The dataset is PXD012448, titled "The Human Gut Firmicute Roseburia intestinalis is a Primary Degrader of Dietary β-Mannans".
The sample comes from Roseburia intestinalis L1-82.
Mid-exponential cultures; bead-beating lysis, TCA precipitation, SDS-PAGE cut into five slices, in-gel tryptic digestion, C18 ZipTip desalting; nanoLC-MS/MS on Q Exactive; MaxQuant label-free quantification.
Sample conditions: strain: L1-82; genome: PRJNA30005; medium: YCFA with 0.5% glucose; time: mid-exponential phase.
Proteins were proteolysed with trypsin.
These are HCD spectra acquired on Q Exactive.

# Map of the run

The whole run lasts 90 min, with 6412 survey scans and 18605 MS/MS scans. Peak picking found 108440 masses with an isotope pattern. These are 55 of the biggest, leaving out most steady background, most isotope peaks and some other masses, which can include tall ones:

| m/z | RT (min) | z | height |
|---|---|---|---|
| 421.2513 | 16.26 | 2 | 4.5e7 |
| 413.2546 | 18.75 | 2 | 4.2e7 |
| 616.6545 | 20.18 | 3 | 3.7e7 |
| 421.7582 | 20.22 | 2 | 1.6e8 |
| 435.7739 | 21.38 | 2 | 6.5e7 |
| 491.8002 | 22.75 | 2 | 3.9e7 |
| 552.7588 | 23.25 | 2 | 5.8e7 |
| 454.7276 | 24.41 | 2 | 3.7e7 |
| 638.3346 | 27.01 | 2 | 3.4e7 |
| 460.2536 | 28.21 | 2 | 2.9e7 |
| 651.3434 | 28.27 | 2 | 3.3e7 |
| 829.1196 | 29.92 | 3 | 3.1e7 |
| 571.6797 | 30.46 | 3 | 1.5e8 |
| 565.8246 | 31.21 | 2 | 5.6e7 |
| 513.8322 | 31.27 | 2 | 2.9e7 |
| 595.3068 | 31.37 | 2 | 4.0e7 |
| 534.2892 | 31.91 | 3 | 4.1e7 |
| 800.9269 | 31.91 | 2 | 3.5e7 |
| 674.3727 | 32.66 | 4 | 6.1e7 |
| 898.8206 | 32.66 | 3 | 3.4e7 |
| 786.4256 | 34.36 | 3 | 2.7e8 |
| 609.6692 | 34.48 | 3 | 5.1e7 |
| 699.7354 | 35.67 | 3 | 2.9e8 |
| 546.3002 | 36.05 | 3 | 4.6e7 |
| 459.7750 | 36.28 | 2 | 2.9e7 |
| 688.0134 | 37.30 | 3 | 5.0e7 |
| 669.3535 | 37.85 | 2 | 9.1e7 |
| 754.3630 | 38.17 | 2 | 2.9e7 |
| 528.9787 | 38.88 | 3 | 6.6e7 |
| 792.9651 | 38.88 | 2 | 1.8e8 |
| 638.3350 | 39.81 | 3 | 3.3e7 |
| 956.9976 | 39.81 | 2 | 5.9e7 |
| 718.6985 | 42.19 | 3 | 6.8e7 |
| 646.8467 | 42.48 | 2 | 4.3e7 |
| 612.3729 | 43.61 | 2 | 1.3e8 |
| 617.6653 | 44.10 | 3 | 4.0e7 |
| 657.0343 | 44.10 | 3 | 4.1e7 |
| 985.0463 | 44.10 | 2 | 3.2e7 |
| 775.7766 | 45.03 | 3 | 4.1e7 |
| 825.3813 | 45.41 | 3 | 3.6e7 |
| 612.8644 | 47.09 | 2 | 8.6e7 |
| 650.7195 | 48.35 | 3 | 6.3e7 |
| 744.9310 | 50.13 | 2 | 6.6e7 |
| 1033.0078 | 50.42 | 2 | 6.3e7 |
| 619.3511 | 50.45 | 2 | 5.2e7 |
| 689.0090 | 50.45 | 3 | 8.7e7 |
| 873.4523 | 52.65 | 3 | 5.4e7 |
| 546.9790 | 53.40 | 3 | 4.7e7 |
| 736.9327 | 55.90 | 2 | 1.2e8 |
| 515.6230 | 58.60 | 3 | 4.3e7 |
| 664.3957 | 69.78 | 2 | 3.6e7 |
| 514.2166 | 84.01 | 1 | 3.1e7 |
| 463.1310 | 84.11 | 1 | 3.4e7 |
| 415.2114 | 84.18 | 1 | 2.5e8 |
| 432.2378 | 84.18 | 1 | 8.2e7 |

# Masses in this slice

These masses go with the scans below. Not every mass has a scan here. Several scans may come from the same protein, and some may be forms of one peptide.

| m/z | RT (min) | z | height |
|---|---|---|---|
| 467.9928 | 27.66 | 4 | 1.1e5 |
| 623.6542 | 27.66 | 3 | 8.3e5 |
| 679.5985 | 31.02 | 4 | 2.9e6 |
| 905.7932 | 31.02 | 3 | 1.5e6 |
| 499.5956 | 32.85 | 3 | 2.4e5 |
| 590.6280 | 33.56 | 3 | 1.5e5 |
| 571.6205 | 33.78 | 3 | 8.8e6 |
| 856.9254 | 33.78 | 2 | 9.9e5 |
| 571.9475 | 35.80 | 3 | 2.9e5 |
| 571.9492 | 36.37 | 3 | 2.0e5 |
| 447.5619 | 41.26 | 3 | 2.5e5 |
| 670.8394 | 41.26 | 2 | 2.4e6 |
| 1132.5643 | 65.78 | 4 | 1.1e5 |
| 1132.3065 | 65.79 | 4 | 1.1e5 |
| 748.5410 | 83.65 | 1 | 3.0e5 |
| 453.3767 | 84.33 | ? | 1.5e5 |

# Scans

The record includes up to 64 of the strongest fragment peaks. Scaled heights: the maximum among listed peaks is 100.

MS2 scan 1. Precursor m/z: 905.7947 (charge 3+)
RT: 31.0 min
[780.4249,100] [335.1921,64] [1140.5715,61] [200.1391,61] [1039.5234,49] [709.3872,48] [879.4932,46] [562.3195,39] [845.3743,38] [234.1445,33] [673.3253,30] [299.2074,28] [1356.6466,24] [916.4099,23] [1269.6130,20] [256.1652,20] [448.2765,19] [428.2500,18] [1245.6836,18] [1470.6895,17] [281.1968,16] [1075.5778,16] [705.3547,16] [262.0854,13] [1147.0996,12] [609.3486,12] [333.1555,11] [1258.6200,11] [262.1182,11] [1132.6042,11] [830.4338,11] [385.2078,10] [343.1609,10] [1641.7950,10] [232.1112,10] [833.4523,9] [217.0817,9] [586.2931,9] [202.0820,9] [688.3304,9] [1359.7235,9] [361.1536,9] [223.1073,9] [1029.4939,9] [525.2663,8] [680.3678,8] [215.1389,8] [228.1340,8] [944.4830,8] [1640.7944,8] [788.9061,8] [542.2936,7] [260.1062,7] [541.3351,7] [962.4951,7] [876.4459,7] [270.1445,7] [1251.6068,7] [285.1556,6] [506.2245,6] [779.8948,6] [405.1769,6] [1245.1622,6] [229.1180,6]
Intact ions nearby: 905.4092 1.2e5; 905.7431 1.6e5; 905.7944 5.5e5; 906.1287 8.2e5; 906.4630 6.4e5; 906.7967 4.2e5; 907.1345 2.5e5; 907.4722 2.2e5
Peak annotations:
* 234.1445 = y2 +SK
* 335.1921 = y3 +T
* 448.2765 = y4 +I
* 562.3195 = y5 +N
* 709.3872 = y6 +F
* 780.4249 = y7 +A
* 879.4932 = y8 +V
* 1039.5234 = y9 +C[Carbamidomethyl]
* 1140.5715 = y10 +T
* 1269.6130 = y11 +E
* 1356.6466 = y12 +S
* 1470.6895 = y13 +N
* 1640.7944 = y15 +GL
* 1258.6200 = y22^2+
* 200.1391 = b2 +AK
* 299.2074 = b3 +V
* 428.2500 = b4 +E
* 542.2936 = b5 +N
* 705.3547 = b6 +Y
* 833.4523 = b7 +K
* 962.4951 = b8 +E
* 1075.5778 = b9 +L
* 1132.6042 = b10 +G
* 1245.6836 = b11 +L
* 1359.7235 = b12 +N
* 680.3678 = b12^2+
* 1251.6068 = y11-18
* 281.1968 = b3-18
* 525.2663 = b5-17
* 688.3304 = b6-17
* 944.4830 = b8-18
* 779.8948 = b14-17^2+
* 202.0820 = int(NS)
* 215.1389 = int(IT)
* 217.0817 = int(SE)
* 228.1340 = int(LN)
* 229.1180 = int(VE)
* 232.1112 = int(C[Carbamidomethyl]V-28)
* 260.1062 = int(C[Carbamidomethyl]V)
* 262.0854 = int(TC[Carbamidomethyl])
* 262.1182 = int(FN)
* 285.1556 = int(GLN)
* 333.1555 = int(AFN)
* 343.1609 = int(VEN)
* 361.1536 = int(TC[Carbamidomethyl]V)
* 506.2245 = int(VENY)
* 1641.7950 = y15 M+1
Best match: AKVENYKELGLNSETC[Carbamidomethyl]VAFNITSK
Estimated confidence: almost certain
From: Phosphoenolpyruvate carboxykinase (ATP) (pckA, C7GDF5)

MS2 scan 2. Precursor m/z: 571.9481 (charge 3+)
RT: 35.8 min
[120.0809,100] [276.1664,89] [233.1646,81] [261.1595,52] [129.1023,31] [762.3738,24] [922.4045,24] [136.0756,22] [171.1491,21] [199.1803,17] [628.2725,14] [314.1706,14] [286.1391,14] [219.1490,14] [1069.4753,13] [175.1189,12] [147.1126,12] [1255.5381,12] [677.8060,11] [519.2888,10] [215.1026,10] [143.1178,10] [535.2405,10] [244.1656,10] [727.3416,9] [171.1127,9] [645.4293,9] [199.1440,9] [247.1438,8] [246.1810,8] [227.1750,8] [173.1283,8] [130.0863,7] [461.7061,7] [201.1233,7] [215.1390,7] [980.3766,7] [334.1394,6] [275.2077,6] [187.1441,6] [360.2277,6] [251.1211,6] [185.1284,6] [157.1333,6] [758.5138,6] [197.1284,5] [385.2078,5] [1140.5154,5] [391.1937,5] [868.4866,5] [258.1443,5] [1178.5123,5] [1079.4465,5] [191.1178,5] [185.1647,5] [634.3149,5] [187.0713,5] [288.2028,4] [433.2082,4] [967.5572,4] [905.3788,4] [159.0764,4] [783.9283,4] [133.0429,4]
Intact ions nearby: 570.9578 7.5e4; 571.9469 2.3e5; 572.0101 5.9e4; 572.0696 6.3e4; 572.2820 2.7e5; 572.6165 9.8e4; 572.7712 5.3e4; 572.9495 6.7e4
Peak annotations:
* 175.1189 = y1 +R
* 276.1664 = y2 +T
* 391.1937 = y3 +D
* 519.2888 = y4 +K
* 634.3149 = y5 +N[Deamidated]
* 762.3738 = y7 +GA
* 922.4045 = y8 +C[Carbamidomethyl]
* 461.7061 = y8^2+
* 1069.4753 = y9 +F
* 535.2405 = y9^2+
* 1140.5154 = y10 +A
* 1255.5381 = y11 +D
* 628.2725 = y11^2+
* 677.8060 = y12^2+ +V
* 727.3416 = y13^2+ +V
* 261.1595 = b2 +LF
* 360.2277 = b3 +V
* 905.3788 = y8-17
* 1178.5123 = b11-17
* 233.1646 = a2
* 159.0764 = int(DA-28)
* 171.1491 = int(VV-28)
* 187.0713 = int(DA)
* 199.1440 = int(VV)
* 215.1026 = int(VD)
* 219.1490 = int(FV-28)
* 247.1438 = int(FV)
* 286.1391 = int(VDA)
* 314.1706 = int(VVD)
* 334.1394 = int(DAF)
* 385.2078 = int(VVDA)
* 433.2082 = int(VDAF)
* 120.0809 = immonium F
* 133.0429 = immonium C(cam)
Best match: LFVVDAFC[Carbamidomethyl]GAN[Deamidated]KDTR
Estimated confidence: almost certain
From: Phosphoenolpyruvate carboxykinase (ATP) (pckA, C7GDF5)

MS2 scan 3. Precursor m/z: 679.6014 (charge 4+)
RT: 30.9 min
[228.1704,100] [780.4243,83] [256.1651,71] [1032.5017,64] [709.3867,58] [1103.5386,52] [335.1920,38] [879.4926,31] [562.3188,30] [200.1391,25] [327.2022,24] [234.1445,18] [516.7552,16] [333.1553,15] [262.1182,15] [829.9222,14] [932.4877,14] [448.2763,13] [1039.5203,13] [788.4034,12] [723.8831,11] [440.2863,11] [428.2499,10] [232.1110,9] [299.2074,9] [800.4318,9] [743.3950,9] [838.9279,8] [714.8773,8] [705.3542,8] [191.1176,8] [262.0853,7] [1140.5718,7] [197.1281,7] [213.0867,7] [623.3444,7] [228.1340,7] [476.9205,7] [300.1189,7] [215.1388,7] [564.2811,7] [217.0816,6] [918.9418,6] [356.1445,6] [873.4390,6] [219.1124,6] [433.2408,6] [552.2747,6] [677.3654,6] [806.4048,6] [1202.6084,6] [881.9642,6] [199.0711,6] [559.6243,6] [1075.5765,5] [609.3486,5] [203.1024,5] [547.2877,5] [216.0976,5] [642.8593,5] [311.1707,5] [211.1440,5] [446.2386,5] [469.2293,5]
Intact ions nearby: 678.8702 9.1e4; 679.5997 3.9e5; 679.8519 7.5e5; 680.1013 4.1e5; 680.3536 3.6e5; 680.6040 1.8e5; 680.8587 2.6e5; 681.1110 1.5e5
The same neutral mass as scan 1, in a different charge state and at about the same time. Recurring here: scan 1's y3, y4, y5, y6, y7, y8, y9 and y10.
Peak annotations:
* 234.1445 = y2 +SK
* 335.1920 = y3 +T
* 448.2763 = y4 +I
* 562.3188 = y5 +N
* 709.3867 = y6 +F
* 780.4243 = y7 +A
* 879.4926 = y8 +V
* 1039.5203 = y9 +C[Carbamidomethyl]
* 1140.5718 = y10 +T
* 200.1391 = b2 +AK
* 299.2074 = b3 +V
* 428.2499 = b4 +E
* 705.3542 = b6 +NY
* 1075.5765 = b9 +KEL
* 623.3444 = b11^2+ +GL
* 723.8831 = b13^2+ +NS
* 788.4034 = b14^2+ +E
* 838.9279 = b15^2+ +T
* 559.6243 = b15^3+
* 918.9418 = b16^2+ +C[Carbamidomethyl]
* 714.8773 = b13-18^2+
* 829.9222 = b15-18^2+
* 677.3654 = a6
* 191.1176 = int(AF-28)
* 197.1281 = int(IT-18)
* 199.0711 = int(SE-18)
* 215.1388 = int(IT)
* 217.0816 = int(SE)
* 219.1124 = int(AF)
* 228.1340 = int(LN)
* 228.1704 = int(KV)
* 262.0853 = int(TC[Carbamidomethyl])
* 262.1182 = int(FN)
* 333.1553 = int(AFN)
* 446.2386 = int(AFNI)
Best match: AKVENYKELGLNSETC[Carbamidomethyl]VAFNITSK
Estimated confidence: almost certain
From: Phosphoenolpyruvate carboxykinase (ATP) (pckA, C7GDF5)

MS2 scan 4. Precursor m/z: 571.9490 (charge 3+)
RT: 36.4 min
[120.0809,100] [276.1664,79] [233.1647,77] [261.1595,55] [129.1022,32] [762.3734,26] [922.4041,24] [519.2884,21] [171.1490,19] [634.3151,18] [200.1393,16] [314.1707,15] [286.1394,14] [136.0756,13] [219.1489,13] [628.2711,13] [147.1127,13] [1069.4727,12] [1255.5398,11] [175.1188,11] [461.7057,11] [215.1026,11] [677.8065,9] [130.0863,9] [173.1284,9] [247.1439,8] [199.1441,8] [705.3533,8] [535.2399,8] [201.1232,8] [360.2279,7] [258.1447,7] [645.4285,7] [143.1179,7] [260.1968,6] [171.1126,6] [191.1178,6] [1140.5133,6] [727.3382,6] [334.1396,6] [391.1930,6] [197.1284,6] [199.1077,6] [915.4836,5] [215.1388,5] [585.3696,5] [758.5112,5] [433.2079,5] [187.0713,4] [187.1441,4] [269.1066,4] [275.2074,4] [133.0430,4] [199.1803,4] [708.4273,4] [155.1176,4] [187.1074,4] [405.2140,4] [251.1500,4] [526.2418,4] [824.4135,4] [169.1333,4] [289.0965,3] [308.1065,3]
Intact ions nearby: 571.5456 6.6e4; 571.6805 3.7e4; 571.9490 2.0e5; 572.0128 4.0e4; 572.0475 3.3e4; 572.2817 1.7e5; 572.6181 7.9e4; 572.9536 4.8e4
The same precursor as scan 2. Shared peaks include scan 2's y8^2+, y9, y9^2+, y10, y11, y11^2+, y12^2+ and y13^2+.
Peak annotations:
* 175.1188 = y1 +R
* 276.1664 = y2 +T
* 391.1930 = y3 +D
* 519.2884 = y4 +K
* 634.3151 = y5 +N[Deamidated]
* 705.3533 = y6 +A
* 762.3734 = y7 +G
* 922.4041 = y8 +C[Carbamidomethyl]
* 461.7057 = y8^2+
* 1069.4727 = y9 +F
* 535.2399 = y9^2+
* 1140.5133 = y10 +A
* 1255.5398 = y11 +D
* 628.2711 = y11^2+
* 677.8065 = y12^2+ +V
* 727.3382 = y13^2+ +V
* 261.1595 = b2 +LF
* 360.2279 = b3 +V
* 233.1647 = a2
* 171.1490 = int(VV-28)
* 187.0713 = int(DA)
* 187.1074 = int(VD-28)
* 199.1441 = int(VV)
* 215.1026 = int(VD)
* 219.1489 = int(FV-28)
* 247.1439 = int(FV)
* 286.1394 = int(VDA)
* 289.0965 = int(C[Carbamidomethyl]GA)
* 308.1065 = int(FC[Carbamidomethyl])
* 314.1707 = int(VVD)
* 334.1396 = int(DAF)
* 433.2079 = int(VDAF)
* 120.0809 = immonium F
* 133.0430 = immonium C(cam)
Best match: LFVVDAFC[Carbamidomethyl]GAN[Deamidated]KDTR
Estimated confidence: almost certain
From: Phosphoenolpyruvate carboxykinase (ATP) (pckA, C7GDF5)

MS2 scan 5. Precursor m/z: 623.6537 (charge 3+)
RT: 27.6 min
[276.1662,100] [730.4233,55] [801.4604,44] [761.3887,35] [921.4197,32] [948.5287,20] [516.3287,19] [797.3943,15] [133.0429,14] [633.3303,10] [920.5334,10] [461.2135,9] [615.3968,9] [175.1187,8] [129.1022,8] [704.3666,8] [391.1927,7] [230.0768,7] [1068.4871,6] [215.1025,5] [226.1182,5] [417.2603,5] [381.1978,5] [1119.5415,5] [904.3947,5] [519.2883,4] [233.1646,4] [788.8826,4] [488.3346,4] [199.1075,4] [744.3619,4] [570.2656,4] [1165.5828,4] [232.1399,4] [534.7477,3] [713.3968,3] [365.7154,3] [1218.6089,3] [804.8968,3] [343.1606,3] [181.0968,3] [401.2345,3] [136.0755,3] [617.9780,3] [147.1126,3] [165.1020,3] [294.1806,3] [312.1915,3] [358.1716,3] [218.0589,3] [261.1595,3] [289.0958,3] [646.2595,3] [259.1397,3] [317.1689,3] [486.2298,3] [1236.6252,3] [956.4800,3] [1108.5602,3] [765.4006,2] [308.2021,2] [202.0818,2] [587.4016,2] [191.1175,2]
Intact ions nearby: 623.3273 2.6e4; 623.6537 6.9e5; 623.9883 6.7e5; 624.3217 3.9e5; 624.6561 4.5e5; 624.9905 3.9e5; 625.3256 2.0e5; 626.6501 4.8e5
Compared with scan 4, the neutral mass is about 155.11 Da heavier. Shared peaks include scan 4's y1, y2, y3 and y4.
Peak annotations:
* 175.1187 = y1 +R
* 276.1662 = y2 +T
* 391.1927 = y3 +D
* 519.2883 = y4 +K
* 633.3303 = y5 +N
* 317.1689 = y5^2+
* 704.3666 = y6 +A
* 761.3887 = y7 +G
* 381.1978 = y7^2+
* 921.4197 = y8 +C[Carbamidomethyl]
* 461.2135 = y8^2+
* 1068.4871 = y9 +F
* 534.7477 = y9^2+
* 570.2656 = y10^2+ +A
* 417.2603 = b3 +RLF
* 516.3287 = b4 +V
* 615.3968 = b5 +V
* 308.2021 = b5^2+
* 730.4233 = b6 +D
* 365.7154 = b6^2+
* 801.4604 = b7 +A
* 401.2345 = b7^2+
* 948.5287 = b8 +F
* 1108.5602 = b9 +C[Carbamidomethyl]
* 1165.5828 = b10 +G
* 1236.6252 = b11 +A
* 797.3943 = b14^2+ +NKD
* 259.1397 = y2-17
* 744.3619 = y7-17
* 904.3947 = y8-17
* 713.3968 = b6-17
* 1218.6089 = b11-18
* 788.8826 = b14-17^2+
* 488.3346 = a4
* 587.4016 = a5
* 920.5334 = a8
* 617.9780 = p-17^3+
* 215.1025 = int(VD)
* 218.0589 = int(C[Carbamidomethyl]G)
* 233.1646 = int(LF-28)
* 261.1595 = int(LF)
* 289.0958 = int(C[Carbamidomethyl]GA)
* 358.1716 = int(NKD)
* 133.0429 = immonium C(cam)
Best match: RLFVVDAFC[Carbamidomethyl]GANKDTR
Estimated confidence: almost certain
From: Phosphoenolpyruvate carboxykinase (ATP) (pckA, C7GDF5)

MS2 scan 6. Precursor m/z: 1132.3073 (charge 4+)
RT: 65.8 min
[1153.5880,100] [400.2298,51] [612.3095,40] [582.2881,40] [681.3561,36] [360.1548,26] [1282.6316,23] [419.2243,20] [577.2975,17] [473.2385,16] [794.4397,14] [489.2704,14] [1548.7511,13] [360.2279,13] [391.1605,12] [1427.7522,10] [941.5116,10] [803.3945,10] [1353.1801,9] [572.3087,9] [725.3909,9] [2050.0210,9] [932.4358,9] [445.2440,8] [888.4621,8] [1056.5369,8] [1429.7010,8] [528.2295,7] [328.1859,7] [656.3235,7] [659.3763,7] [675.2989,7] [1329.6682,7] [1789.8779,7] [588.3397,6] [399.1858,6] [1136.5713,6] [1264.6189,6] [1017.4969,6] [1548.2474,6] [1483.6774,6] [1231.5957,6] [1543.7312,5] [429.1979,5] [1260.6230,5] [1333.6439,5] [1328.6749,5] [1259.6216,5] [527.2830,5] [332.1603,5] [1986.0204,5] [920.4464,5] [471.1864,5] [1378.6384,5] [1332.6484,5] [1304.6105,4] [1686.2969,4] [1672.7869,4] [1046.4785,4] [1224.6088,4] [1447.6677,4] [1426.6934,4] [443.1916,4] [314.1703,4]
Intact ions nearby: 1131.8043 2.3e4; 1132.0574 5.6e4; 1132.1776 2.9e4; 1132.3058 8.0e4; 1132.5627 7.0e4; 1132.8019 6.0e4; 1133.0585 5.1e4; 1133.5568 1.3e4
Peak annotations:
* 419.2243 = y4
* 582.2881 = y5 +Y
* 681.3561 = y6 +V
* 794.4397 = y7 +I
* 941.5116 = y8 +F
* 1056.5369 = y9 +D
* 1153.5880 = y10 +P
* 577.2975 = y10^2+
* 1282.6316 = y11 +E
* 1429.7010 = y12 +F
* 1543.7312 = y13 +N
* 1672.7869 = y14 +E
* 360.2279 = b3 +FIV
* 489.2704 = b4 +E
* 588.3397 = b5 +V
* 659.3763 = b6 +A
* 1328.6749 = b11
* 1427.7522 = b12 +V
* 1789.8779 = b15 +TNM[Oxidation]
* 2050.0210 = b17 +FI
* 1353.1801 = b23^2+
* 1548.2474 = b26^2+ +FEN
* 1686.2969 = b28^2+ +FE
* 1136.5713 = y10-17
* 1264.6189 = y11-18
* 656.3235 = b11-17^2+
* 1986.0204 = b17-64
* 328.1859 = int(VEV)
* 360.1548 = int(PDF)
* 391.1605 = int(FEN)
* 399.1858 = int(PTAE)
* 473.2385 = int(PDFI)
* 528.2295 = int(PTAEE)
* 572.3087 = int(PDFIV)
* 675.2989 = int(PTAEEF)
* 1329.6682 = b11 M+1
* 1548.7511 = b26^2+ M+1
Best match: FIVEVAWQAHFVTNM[Oxidation]FIKPTAEEFENFEPDFIVYNASK via the M+2 peak
Estimated confidence: almost certain
From: Phosphoenolpyruvate carboxykinase (ATP) (pckA, C7GDF5)

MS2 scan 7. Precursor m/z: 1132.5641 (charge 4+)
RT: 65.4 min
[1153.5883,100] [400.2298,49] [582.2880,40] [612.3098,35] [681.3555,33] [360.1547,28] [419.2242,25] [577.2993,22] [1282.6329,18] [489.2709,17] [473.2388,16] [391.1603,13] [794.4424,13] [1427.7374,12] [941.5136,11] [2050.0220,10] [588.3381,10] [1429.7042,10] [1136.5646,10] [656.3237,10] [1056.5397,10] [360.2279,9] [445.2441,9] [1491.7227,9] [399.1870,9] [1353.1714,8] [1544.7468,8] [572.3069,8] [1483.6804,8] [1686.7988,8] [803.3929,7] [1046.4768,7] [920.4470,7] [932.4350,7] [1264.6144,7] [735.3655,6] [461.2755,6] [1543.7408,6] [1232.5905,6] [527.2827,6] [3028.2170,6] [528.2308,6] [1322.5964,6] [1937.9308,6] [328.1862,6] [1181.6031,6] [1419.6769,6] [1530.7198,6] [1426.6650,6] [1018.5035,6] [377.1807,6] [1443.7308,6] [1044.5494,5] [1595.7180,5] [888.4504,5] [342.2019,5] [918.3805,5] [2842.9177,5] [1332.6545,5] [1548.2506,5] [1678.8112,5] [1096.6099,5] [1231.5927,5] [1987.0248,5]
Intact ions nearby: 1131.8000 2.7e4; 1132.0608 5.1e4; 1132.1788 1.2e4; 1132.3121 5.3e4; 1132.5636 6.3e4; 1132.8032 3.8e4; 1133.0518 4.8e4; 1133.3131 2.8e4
Peak annotations:
* 419.2242 = y4
* 582.2880 = y5 +Y
* 681.3555 = y6 +V
* 794.4424 = y7 +I
* 941.5136 = y8 +F
* 1056.5397 = y9 +D
* 1153.5883 = y10 +P
* 577.2993 = y10^2+
* 1282.6329 = y11 +E
* 1429.7042 = y12 +F
* 1543.7408 = y13 +N
* 360.2279 = b3 +FIV
* 489.2709 = b4 +E
* 588.3381 = b5 +V
* 1044.5494 = b9
* 1181.6031 = b10 +H
* 1427.7374 = b12 +FV
* 2050.0220 = b17
* 1353.1714 = b23^2+
* 1548.2506 = b26^2+ +FEN
* 1136.5646 = y10-17
* 1264.6144 = y11-18
* 656.3237 = b11-17^2+
* 461.2755 = a4
* 328.1862 = int(VEV)
* 342.2019 = int(IVE)
* 360.1547 = int(PDF)
* 377.1807 = int(VYN)
* 391.1603 = int(FEN)
* 399.1870 = int(PTAE)
* 473.2388 = int(PDFI)
* 528.2308 = int(PTAEE)
* 572.3069 = int(PDFIV)
* 735.3655 = int(PDFIVY)
* 1544.7468 = y13 M+1
Best match: FIVEVAWQAHFVTNM[Oxidation]FIKPTAEEFENFEPDFIVYNASK via the M+3 peak
Estimated confidence: highly likely
From: Phosphoenolpyruvate carboxykinase (ATP) (pckA, C7GDF5)

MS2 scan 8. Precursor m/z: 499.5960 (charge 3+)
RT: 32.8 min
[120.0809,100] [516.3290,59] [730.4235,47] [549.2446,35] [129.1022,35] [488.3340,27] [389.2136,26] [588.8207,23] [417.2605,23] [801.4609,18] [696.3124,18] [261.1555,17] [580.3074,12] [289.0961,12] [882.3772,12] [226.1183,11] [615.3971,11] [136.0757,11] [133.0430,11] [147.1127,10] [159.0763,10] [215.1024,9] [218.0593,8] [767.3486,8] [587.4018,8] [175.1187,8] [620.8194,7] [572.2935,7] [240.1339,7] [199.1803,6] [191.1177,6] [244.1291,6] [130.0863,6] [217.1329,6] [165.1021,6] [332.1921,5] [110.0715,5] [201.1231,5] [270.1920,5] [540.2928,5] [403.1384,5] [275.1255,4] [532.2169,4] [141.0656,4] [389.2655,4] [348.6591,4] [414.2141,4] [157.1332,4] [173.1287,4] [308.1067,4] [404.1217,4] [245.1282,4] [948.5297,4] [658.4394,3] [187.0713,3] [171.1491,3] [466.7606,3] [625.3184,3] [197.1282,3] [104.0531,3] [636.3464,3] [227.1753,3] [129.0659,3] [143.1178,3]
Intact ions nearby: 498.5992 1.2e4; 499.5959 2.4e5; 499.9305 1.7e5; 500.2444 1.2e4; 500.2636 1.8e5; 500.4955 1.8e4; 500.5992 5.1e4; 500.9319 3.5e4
Relative to scan 5, this peptide measures about 372.17 Da lighter. Shared peaks include scan 5's b3, b4, b5, b6, b7 and b8. Shifted by that mass: scan 5's y4 to 147.1127 (y1 here), y5 to 261.1555 (y2 here), y6 to 332.1921 (y3 here), y7 to 389.2136 (y4 here), y8 to 549.2446 (y5 here).
Peak annotations:
* 147.1127 = y1 +K
* 261.1555 = y2 +N
* 332.1921 = y3 +A
* 389.2136 = y4 +G
* 549.2446 = y5 +C[Carbamidomethyl]
* 275.1255 = y5^2+
* 696.3124 = y6 +F
* 348.6591 = y6^2+
* 767.3486 = y7 +A
* 882.3772 = y8 +D
* 270.1920 = b2 +RL
* 417.2605 = b3 +F
* 516.3290 = b4 +V
* 615.3971 = b5 +V
* 730.4235 = b6 +D
* 801.4609 = b7 +A
* 948.5297 = b8 +F
* 129.1022 = y1-18
* 130.0863 = y1-17
* 244.1291 = y2-17
* 532.2169 = y5-17
* 389.2655 = a3
* 488.3340 = a4
* 587.4018 = a5
* 129.0659 = int(GA)
* 159.0763 = int(DA-28)
* 187.0713 = int(DA)
* 215.1024 = int(VD)
* 218.0593 = int(C[Carbamidomethyl]G)
* 289.0961 = int(C[Carbamidomethyl]GA)
* 308.1067 = int(FC[Carbamidomethyl])
* 403.1384 = int(C[Carbamidomethyl]GAN)
* 120.0809 = immonium F
* 133.0430 = immonium C(cam)
Best match: RLFVVDAFC[Carbamidomethyl]GANK
Estimated confidence: almost certain
From: Phosphoenolpyruvate carboxykinase (ATP) (pckA, C7GDF5)

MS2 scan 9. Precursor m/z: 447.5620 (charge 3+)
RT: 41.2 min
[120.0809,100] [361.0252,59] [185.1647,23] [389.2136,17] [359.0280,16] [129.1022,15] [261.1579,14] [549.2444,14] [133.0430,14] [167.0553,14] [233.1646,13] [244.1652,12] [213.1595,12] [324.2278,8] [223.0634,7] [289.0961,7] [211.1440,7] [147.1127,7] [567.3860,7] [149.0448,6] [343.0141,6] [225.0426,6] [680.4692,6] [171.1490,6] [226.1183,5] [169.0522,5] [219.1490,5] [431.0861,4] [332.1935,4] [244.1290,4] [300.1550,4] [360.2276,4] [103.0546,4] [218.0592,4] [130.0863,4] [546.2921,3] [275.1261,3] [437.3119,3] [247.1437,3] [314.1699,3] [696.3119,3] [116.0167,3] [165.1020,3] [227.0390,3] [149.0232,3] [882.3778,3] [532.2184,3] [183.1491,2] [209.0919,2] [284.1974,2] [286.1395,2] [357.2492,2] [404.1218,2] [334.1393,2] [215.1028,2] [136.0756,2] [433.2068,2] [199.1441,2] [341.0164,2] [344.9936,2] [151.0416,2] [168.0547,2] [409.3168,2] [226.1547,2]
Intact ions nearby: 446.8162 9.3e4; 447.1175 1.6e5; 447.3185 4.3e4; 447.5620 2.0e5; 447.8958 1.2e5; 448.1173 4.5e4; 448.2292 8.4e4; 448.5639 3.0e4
Against scan 8, the neutral mass is about 156.10 Da lighter. Recurring here: scan 8's y1, y3, y4, y5, y5^2+, y6 and y8. Moved by the same mass: that scan's b3 to 261.1579 (b2 here), b4 to 360.2276 (b3 here).
Peak annotations:
* 147.1127 = y1 +K
* 332.1935 = y3 +AN
* 389.2136 = y4 +G
* 549.2444 = y5 +C[Carbamidomethyl]
* 275.1261 = y5^2+
* 696.3119 = y6 +F
* 882.3778 = y8 +DA
* 261.1579 = b2 +LF
* 360.2276 = b3 +V
* 129.1022 = y1-18
* 130.0863 = y1-17
* 244.1290 = y2-17
* 532.2184 = y5-17
* 233.1646 = a2
* 286.1395 = int(VDA)
* 289.0961 = int(C[Carbamidomethyl]GA)
* 314.1699 = int(VVD)
* 334.1393 = int(DAF)
* 433.2068 = int(VDAF)
* 120.0809 = immonium F
* 133.0430 = immonium C(cam)
Best match: LFVVDAFC[Carbamidomethyl]GANK
Estimated confidence: almost certain
From: Phosphoenolpyruvate carboxykinase (ATP) (pckA, C7GDF5)

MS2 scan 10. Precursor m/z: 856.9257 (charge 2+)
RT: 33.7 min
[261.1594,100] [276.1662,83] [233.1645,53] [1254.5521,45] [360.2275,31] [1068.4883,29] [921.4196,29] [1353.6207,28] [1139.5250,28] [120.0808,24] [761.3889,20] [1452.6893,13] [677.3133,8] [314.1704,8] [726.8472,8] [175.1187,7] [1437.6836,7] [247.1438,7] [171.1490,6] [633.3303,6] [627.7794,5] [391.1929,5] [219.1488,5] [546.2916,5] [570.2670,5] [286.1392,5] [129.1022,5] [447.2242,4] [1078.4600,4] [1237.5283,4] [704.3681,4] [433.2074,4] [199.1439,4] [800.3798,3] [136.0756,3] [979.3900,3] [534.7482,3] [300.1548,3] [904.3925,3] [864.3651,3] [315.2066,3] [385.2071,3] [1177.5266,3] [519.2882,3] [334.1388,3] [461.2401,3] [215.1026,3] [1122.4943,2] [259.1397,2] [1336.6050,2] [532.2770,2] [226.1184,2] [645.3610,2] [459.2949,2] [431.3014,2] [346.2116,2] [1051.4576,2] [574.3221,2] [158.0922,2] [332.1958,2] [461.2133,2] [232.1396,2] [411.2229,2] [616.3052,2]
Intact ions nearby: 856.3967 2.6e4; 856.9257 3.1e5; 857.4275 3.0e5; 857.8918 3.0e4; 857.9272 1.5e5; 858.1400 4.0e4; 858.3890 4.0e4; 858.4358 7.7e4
Compared with scan 2, this peptide measures about 0.99 Da lighter. The peaks in common include scan 2's b2, b3, y1, y2, y3 and y4. Shifted by that mass, divided by the ion's charge: that scan's y5 to 633.3303, y7 to 761.3889, y8 to 921.4196, y8^2+ to 461.2133, y9 to 1068.4883.
Peak annotations:
* 175.1187 = y1 +R
* 276.1662 = y2 +T
* 391.1929 = y3 +D
* 519.2882 = y4 +K
* 633.3303 = y5 +N
* 704.3681 = y6 +A
* 761.3889 = y7 +G
* 921.4196 = y8 +C[Carbamidomethyl]
* 461.2133 = y8^2+
* 1068.4883 = y9 +F
* 534.7482 = y9^2+
* 1139.5250 = y10 +A
* 570.2670 = y10^2+
* 1254.5521 = y11 +D
* 627.7794 = y11^2+
* 1353.6207 = y12 +V
* 677.3133 = y12^2+
* 1452.6893 = y13 +V
* 726.8472 = y13^2+
* 800.3798 = y14^2+ +F
* 261.1594 = b2 +LF
* 360.2275 = b3 +V
* 459.2949 = b4 +V
* 574.3221 = b5 +D
* 645.3610 = b6 +A
* 1437.6836 = b13
* 158.0922 = y1-17
* 259.1397 = y2-17
* 616.3052 = y5-17
* 904.3925 = y8-17
* 1051.4576 = y9-17
* 1122.4943 = y10-17
* 1237.5283 = y11-17
* 1336.6050 = y12-17
* 1177.5266 = b11-17
* 233.1645 = a2
* 431.3014 = a4
* 171.1490 = int(VV-28)
* 199.1439 = int(VV)
* 215.1026 = int(VD)
* 219.1488 = int(FV-28)
* 247.1438 = int(FV)
* 286.1392 = int(VDA)
* 314.1704 = int(VVD)
* 334.1388 = int(DAF)
* 346.2116 = int(FVV)
* 385.2071 = int(VVDA)
* 433.2074 = int(VDAF)
* 461.2401 = int(FVVD)
* 120.0808 = immonium F
Best match: LFVVDAFC[Carbamidomethyl]GANKDTR
Estimated confidence: almost certain
From: Phosphoenolpyruvate carboxykinase (ATP) (pckA, C7GDF5)

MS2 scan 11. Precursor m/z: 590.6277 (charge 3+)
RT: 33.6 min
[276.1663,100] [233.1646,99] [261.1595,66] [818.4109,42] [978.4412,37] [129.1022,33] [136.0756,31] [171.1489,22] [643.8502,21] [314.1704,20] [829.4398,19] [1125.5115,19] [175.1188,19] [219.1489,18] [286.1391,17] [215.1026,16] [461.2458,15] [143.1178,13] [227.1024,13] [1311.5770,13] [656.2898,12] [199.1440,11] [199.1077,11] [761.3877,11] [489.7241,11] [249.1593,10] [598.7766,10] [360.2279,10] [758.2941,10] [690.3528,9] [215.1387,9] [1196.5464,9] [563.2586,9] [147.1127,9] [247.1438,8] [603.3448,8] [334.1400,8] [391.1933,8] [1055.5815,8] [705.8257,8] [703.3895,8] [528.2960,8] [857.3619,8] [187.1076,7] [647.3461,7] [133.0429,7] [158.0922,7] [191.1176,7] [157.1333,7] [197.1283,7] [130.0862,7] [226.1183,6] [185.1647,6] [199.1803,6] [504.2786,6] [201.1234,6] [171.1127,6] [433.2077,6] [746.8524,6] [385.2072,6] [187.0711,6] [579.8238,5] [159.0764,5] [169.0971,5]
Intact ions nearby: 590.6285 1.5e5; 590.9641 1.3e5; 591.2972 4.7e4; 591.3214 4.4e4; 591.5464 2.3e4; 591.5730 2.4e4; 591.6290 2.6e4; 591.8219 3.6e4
Compared with scan 10, this peptide measures about 57.02 Da heavier. Shared peaks include that scan's b2, b3, y1, y2 and y3. Shifted by that mass, divided by the ion's charge: that scan's y5 to 690.3528, y6 to 761.3877, y7 to 818.4109, y8 to 978.4412, y8^2+ to 489.7241.
Peak annotations:
* 175.1188 = y1 +R
* 276.1663 = y2 +T
* 391.1933 = y3 +D
* 690.3528 = y5 +NK[Carbamidomethyl]
* 761.3877 = y6 +A
* 818.4109 = y7 +G
* 978.4412 = y8 +C[Carbamidomethyl]
* 489.7241 = y8^2+
* 1125.5115 = y9 +F
* 563.2586 = y9^2+
* 1196.5464 = y10 +A
* 598.7766 = y10^2+
* 1311.5770 = y11 +D
* 656.2898 = y11^2+
* 705.8257 = y12^2+ +V
* 261.1595 = b2 +LF
* 360.2279 = b3 +V
* 158.0922 = y1-17
* 746.8524 = y13-17^2+
* 233.1646 = a2
* 159.0764 = int(DA-28)
* 171.1489 = int(VV-28)
* 187.0711 = int(DA)
* 187.1076 = int(VD-28)
* 199.1440 = int(VV)
* 215.1026 = int(VD)
* 219.1489 = int(FV-28)
* 247.1438 = int(FV)
* 286.1391 = int(VDA)
* 314.1704 = int(VVD)
* 334.1400 = int(DAF)
* 385.2072 = int(VVDA)
* 433.2077 = int(VDAF)
* 133.0429 = immonium C(cam)
Best match: LFVVDAFC[Carbamidomethyl]GANK[Carbamidomethyl]DTR
Estimated confidence: more likely than not
From: Phosphoenolpyruvate carboxykinase (ATP) (pckA, C7GDF5), if the peptide is right

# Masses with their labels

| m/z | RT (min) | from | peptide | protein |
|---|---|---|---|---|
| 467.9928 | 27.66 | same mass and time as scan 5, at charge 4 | RLFVVDAFC[Carbamidomethyl]GANKDTR | pckA |
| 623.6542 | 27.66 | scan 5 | RLFVVDAFC[Carbamidomethyl]GANKDTR | pckA |
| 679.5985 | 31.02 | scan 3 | AKVENYKELGLNSETC[Carbamidomethyl]VAFNITSK | pckA |
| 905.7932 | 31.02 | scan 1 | AKVENYKELGLNSETC[Carbamidomethyl]VAFNITSK | pckA |
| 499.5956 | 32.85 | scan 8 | RLFVVDAFC[Carbamidomethyl]GANK | pckA |
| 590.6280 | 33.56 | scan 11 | LFVVDAFC[Carbamidomethyl]GANK[Carbamidomethyl]DTR (uncertain) | pckA, if the peptide is right |
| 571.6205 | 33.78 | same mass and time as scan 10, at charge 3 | LFVVDAFC[Carbamidomethyl]GANKDTR | pckA |
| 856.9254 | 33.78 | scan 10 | LFVVDAFC[Carbamidomethyl]GANKDTR | pckA |
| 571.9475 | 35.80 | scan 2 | LFVVDAFC[Carbamidomethyl]GAN[Deamidated]KDTR | pckA |
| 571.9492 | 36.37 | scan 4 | LFVVDAFC[Carbamidomethyl]GAN[Deamidated]KDTR | pckA |
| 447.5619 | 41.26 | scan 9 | LFVVDAFC[Carbamidomethyl]GANK | pckA |
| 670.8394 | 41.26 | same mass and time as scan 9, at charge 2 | LFVVDAFC[Carbamidomethyl]GANK | pckA |
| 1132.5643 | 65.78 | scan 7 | FIVEVAWQAHFVTNM[Oxidation]FIKPTAEEFENFEPDFIVYNASK via the M+3 peak | pckA |
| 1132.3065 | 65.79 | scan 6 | FIVEVAWQAHFVTNM[Oxidation]FIKPTAEEFENFEPDFIVYNASK via the M+2 peak | pckA |
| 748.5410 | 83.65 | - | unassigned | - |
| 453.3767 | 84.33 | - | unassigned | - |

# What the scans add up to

- Scans 1, 2, 3, 4, 5, 6, 7, 8, 9 and 10: 6 peptides of Phosphoenolpyruvate carboxykinase (ATP) (pckA, C7GDF5). These scans cover residues 110-125 and 130-191 of its 534 residues. Scan 11 may belong here too.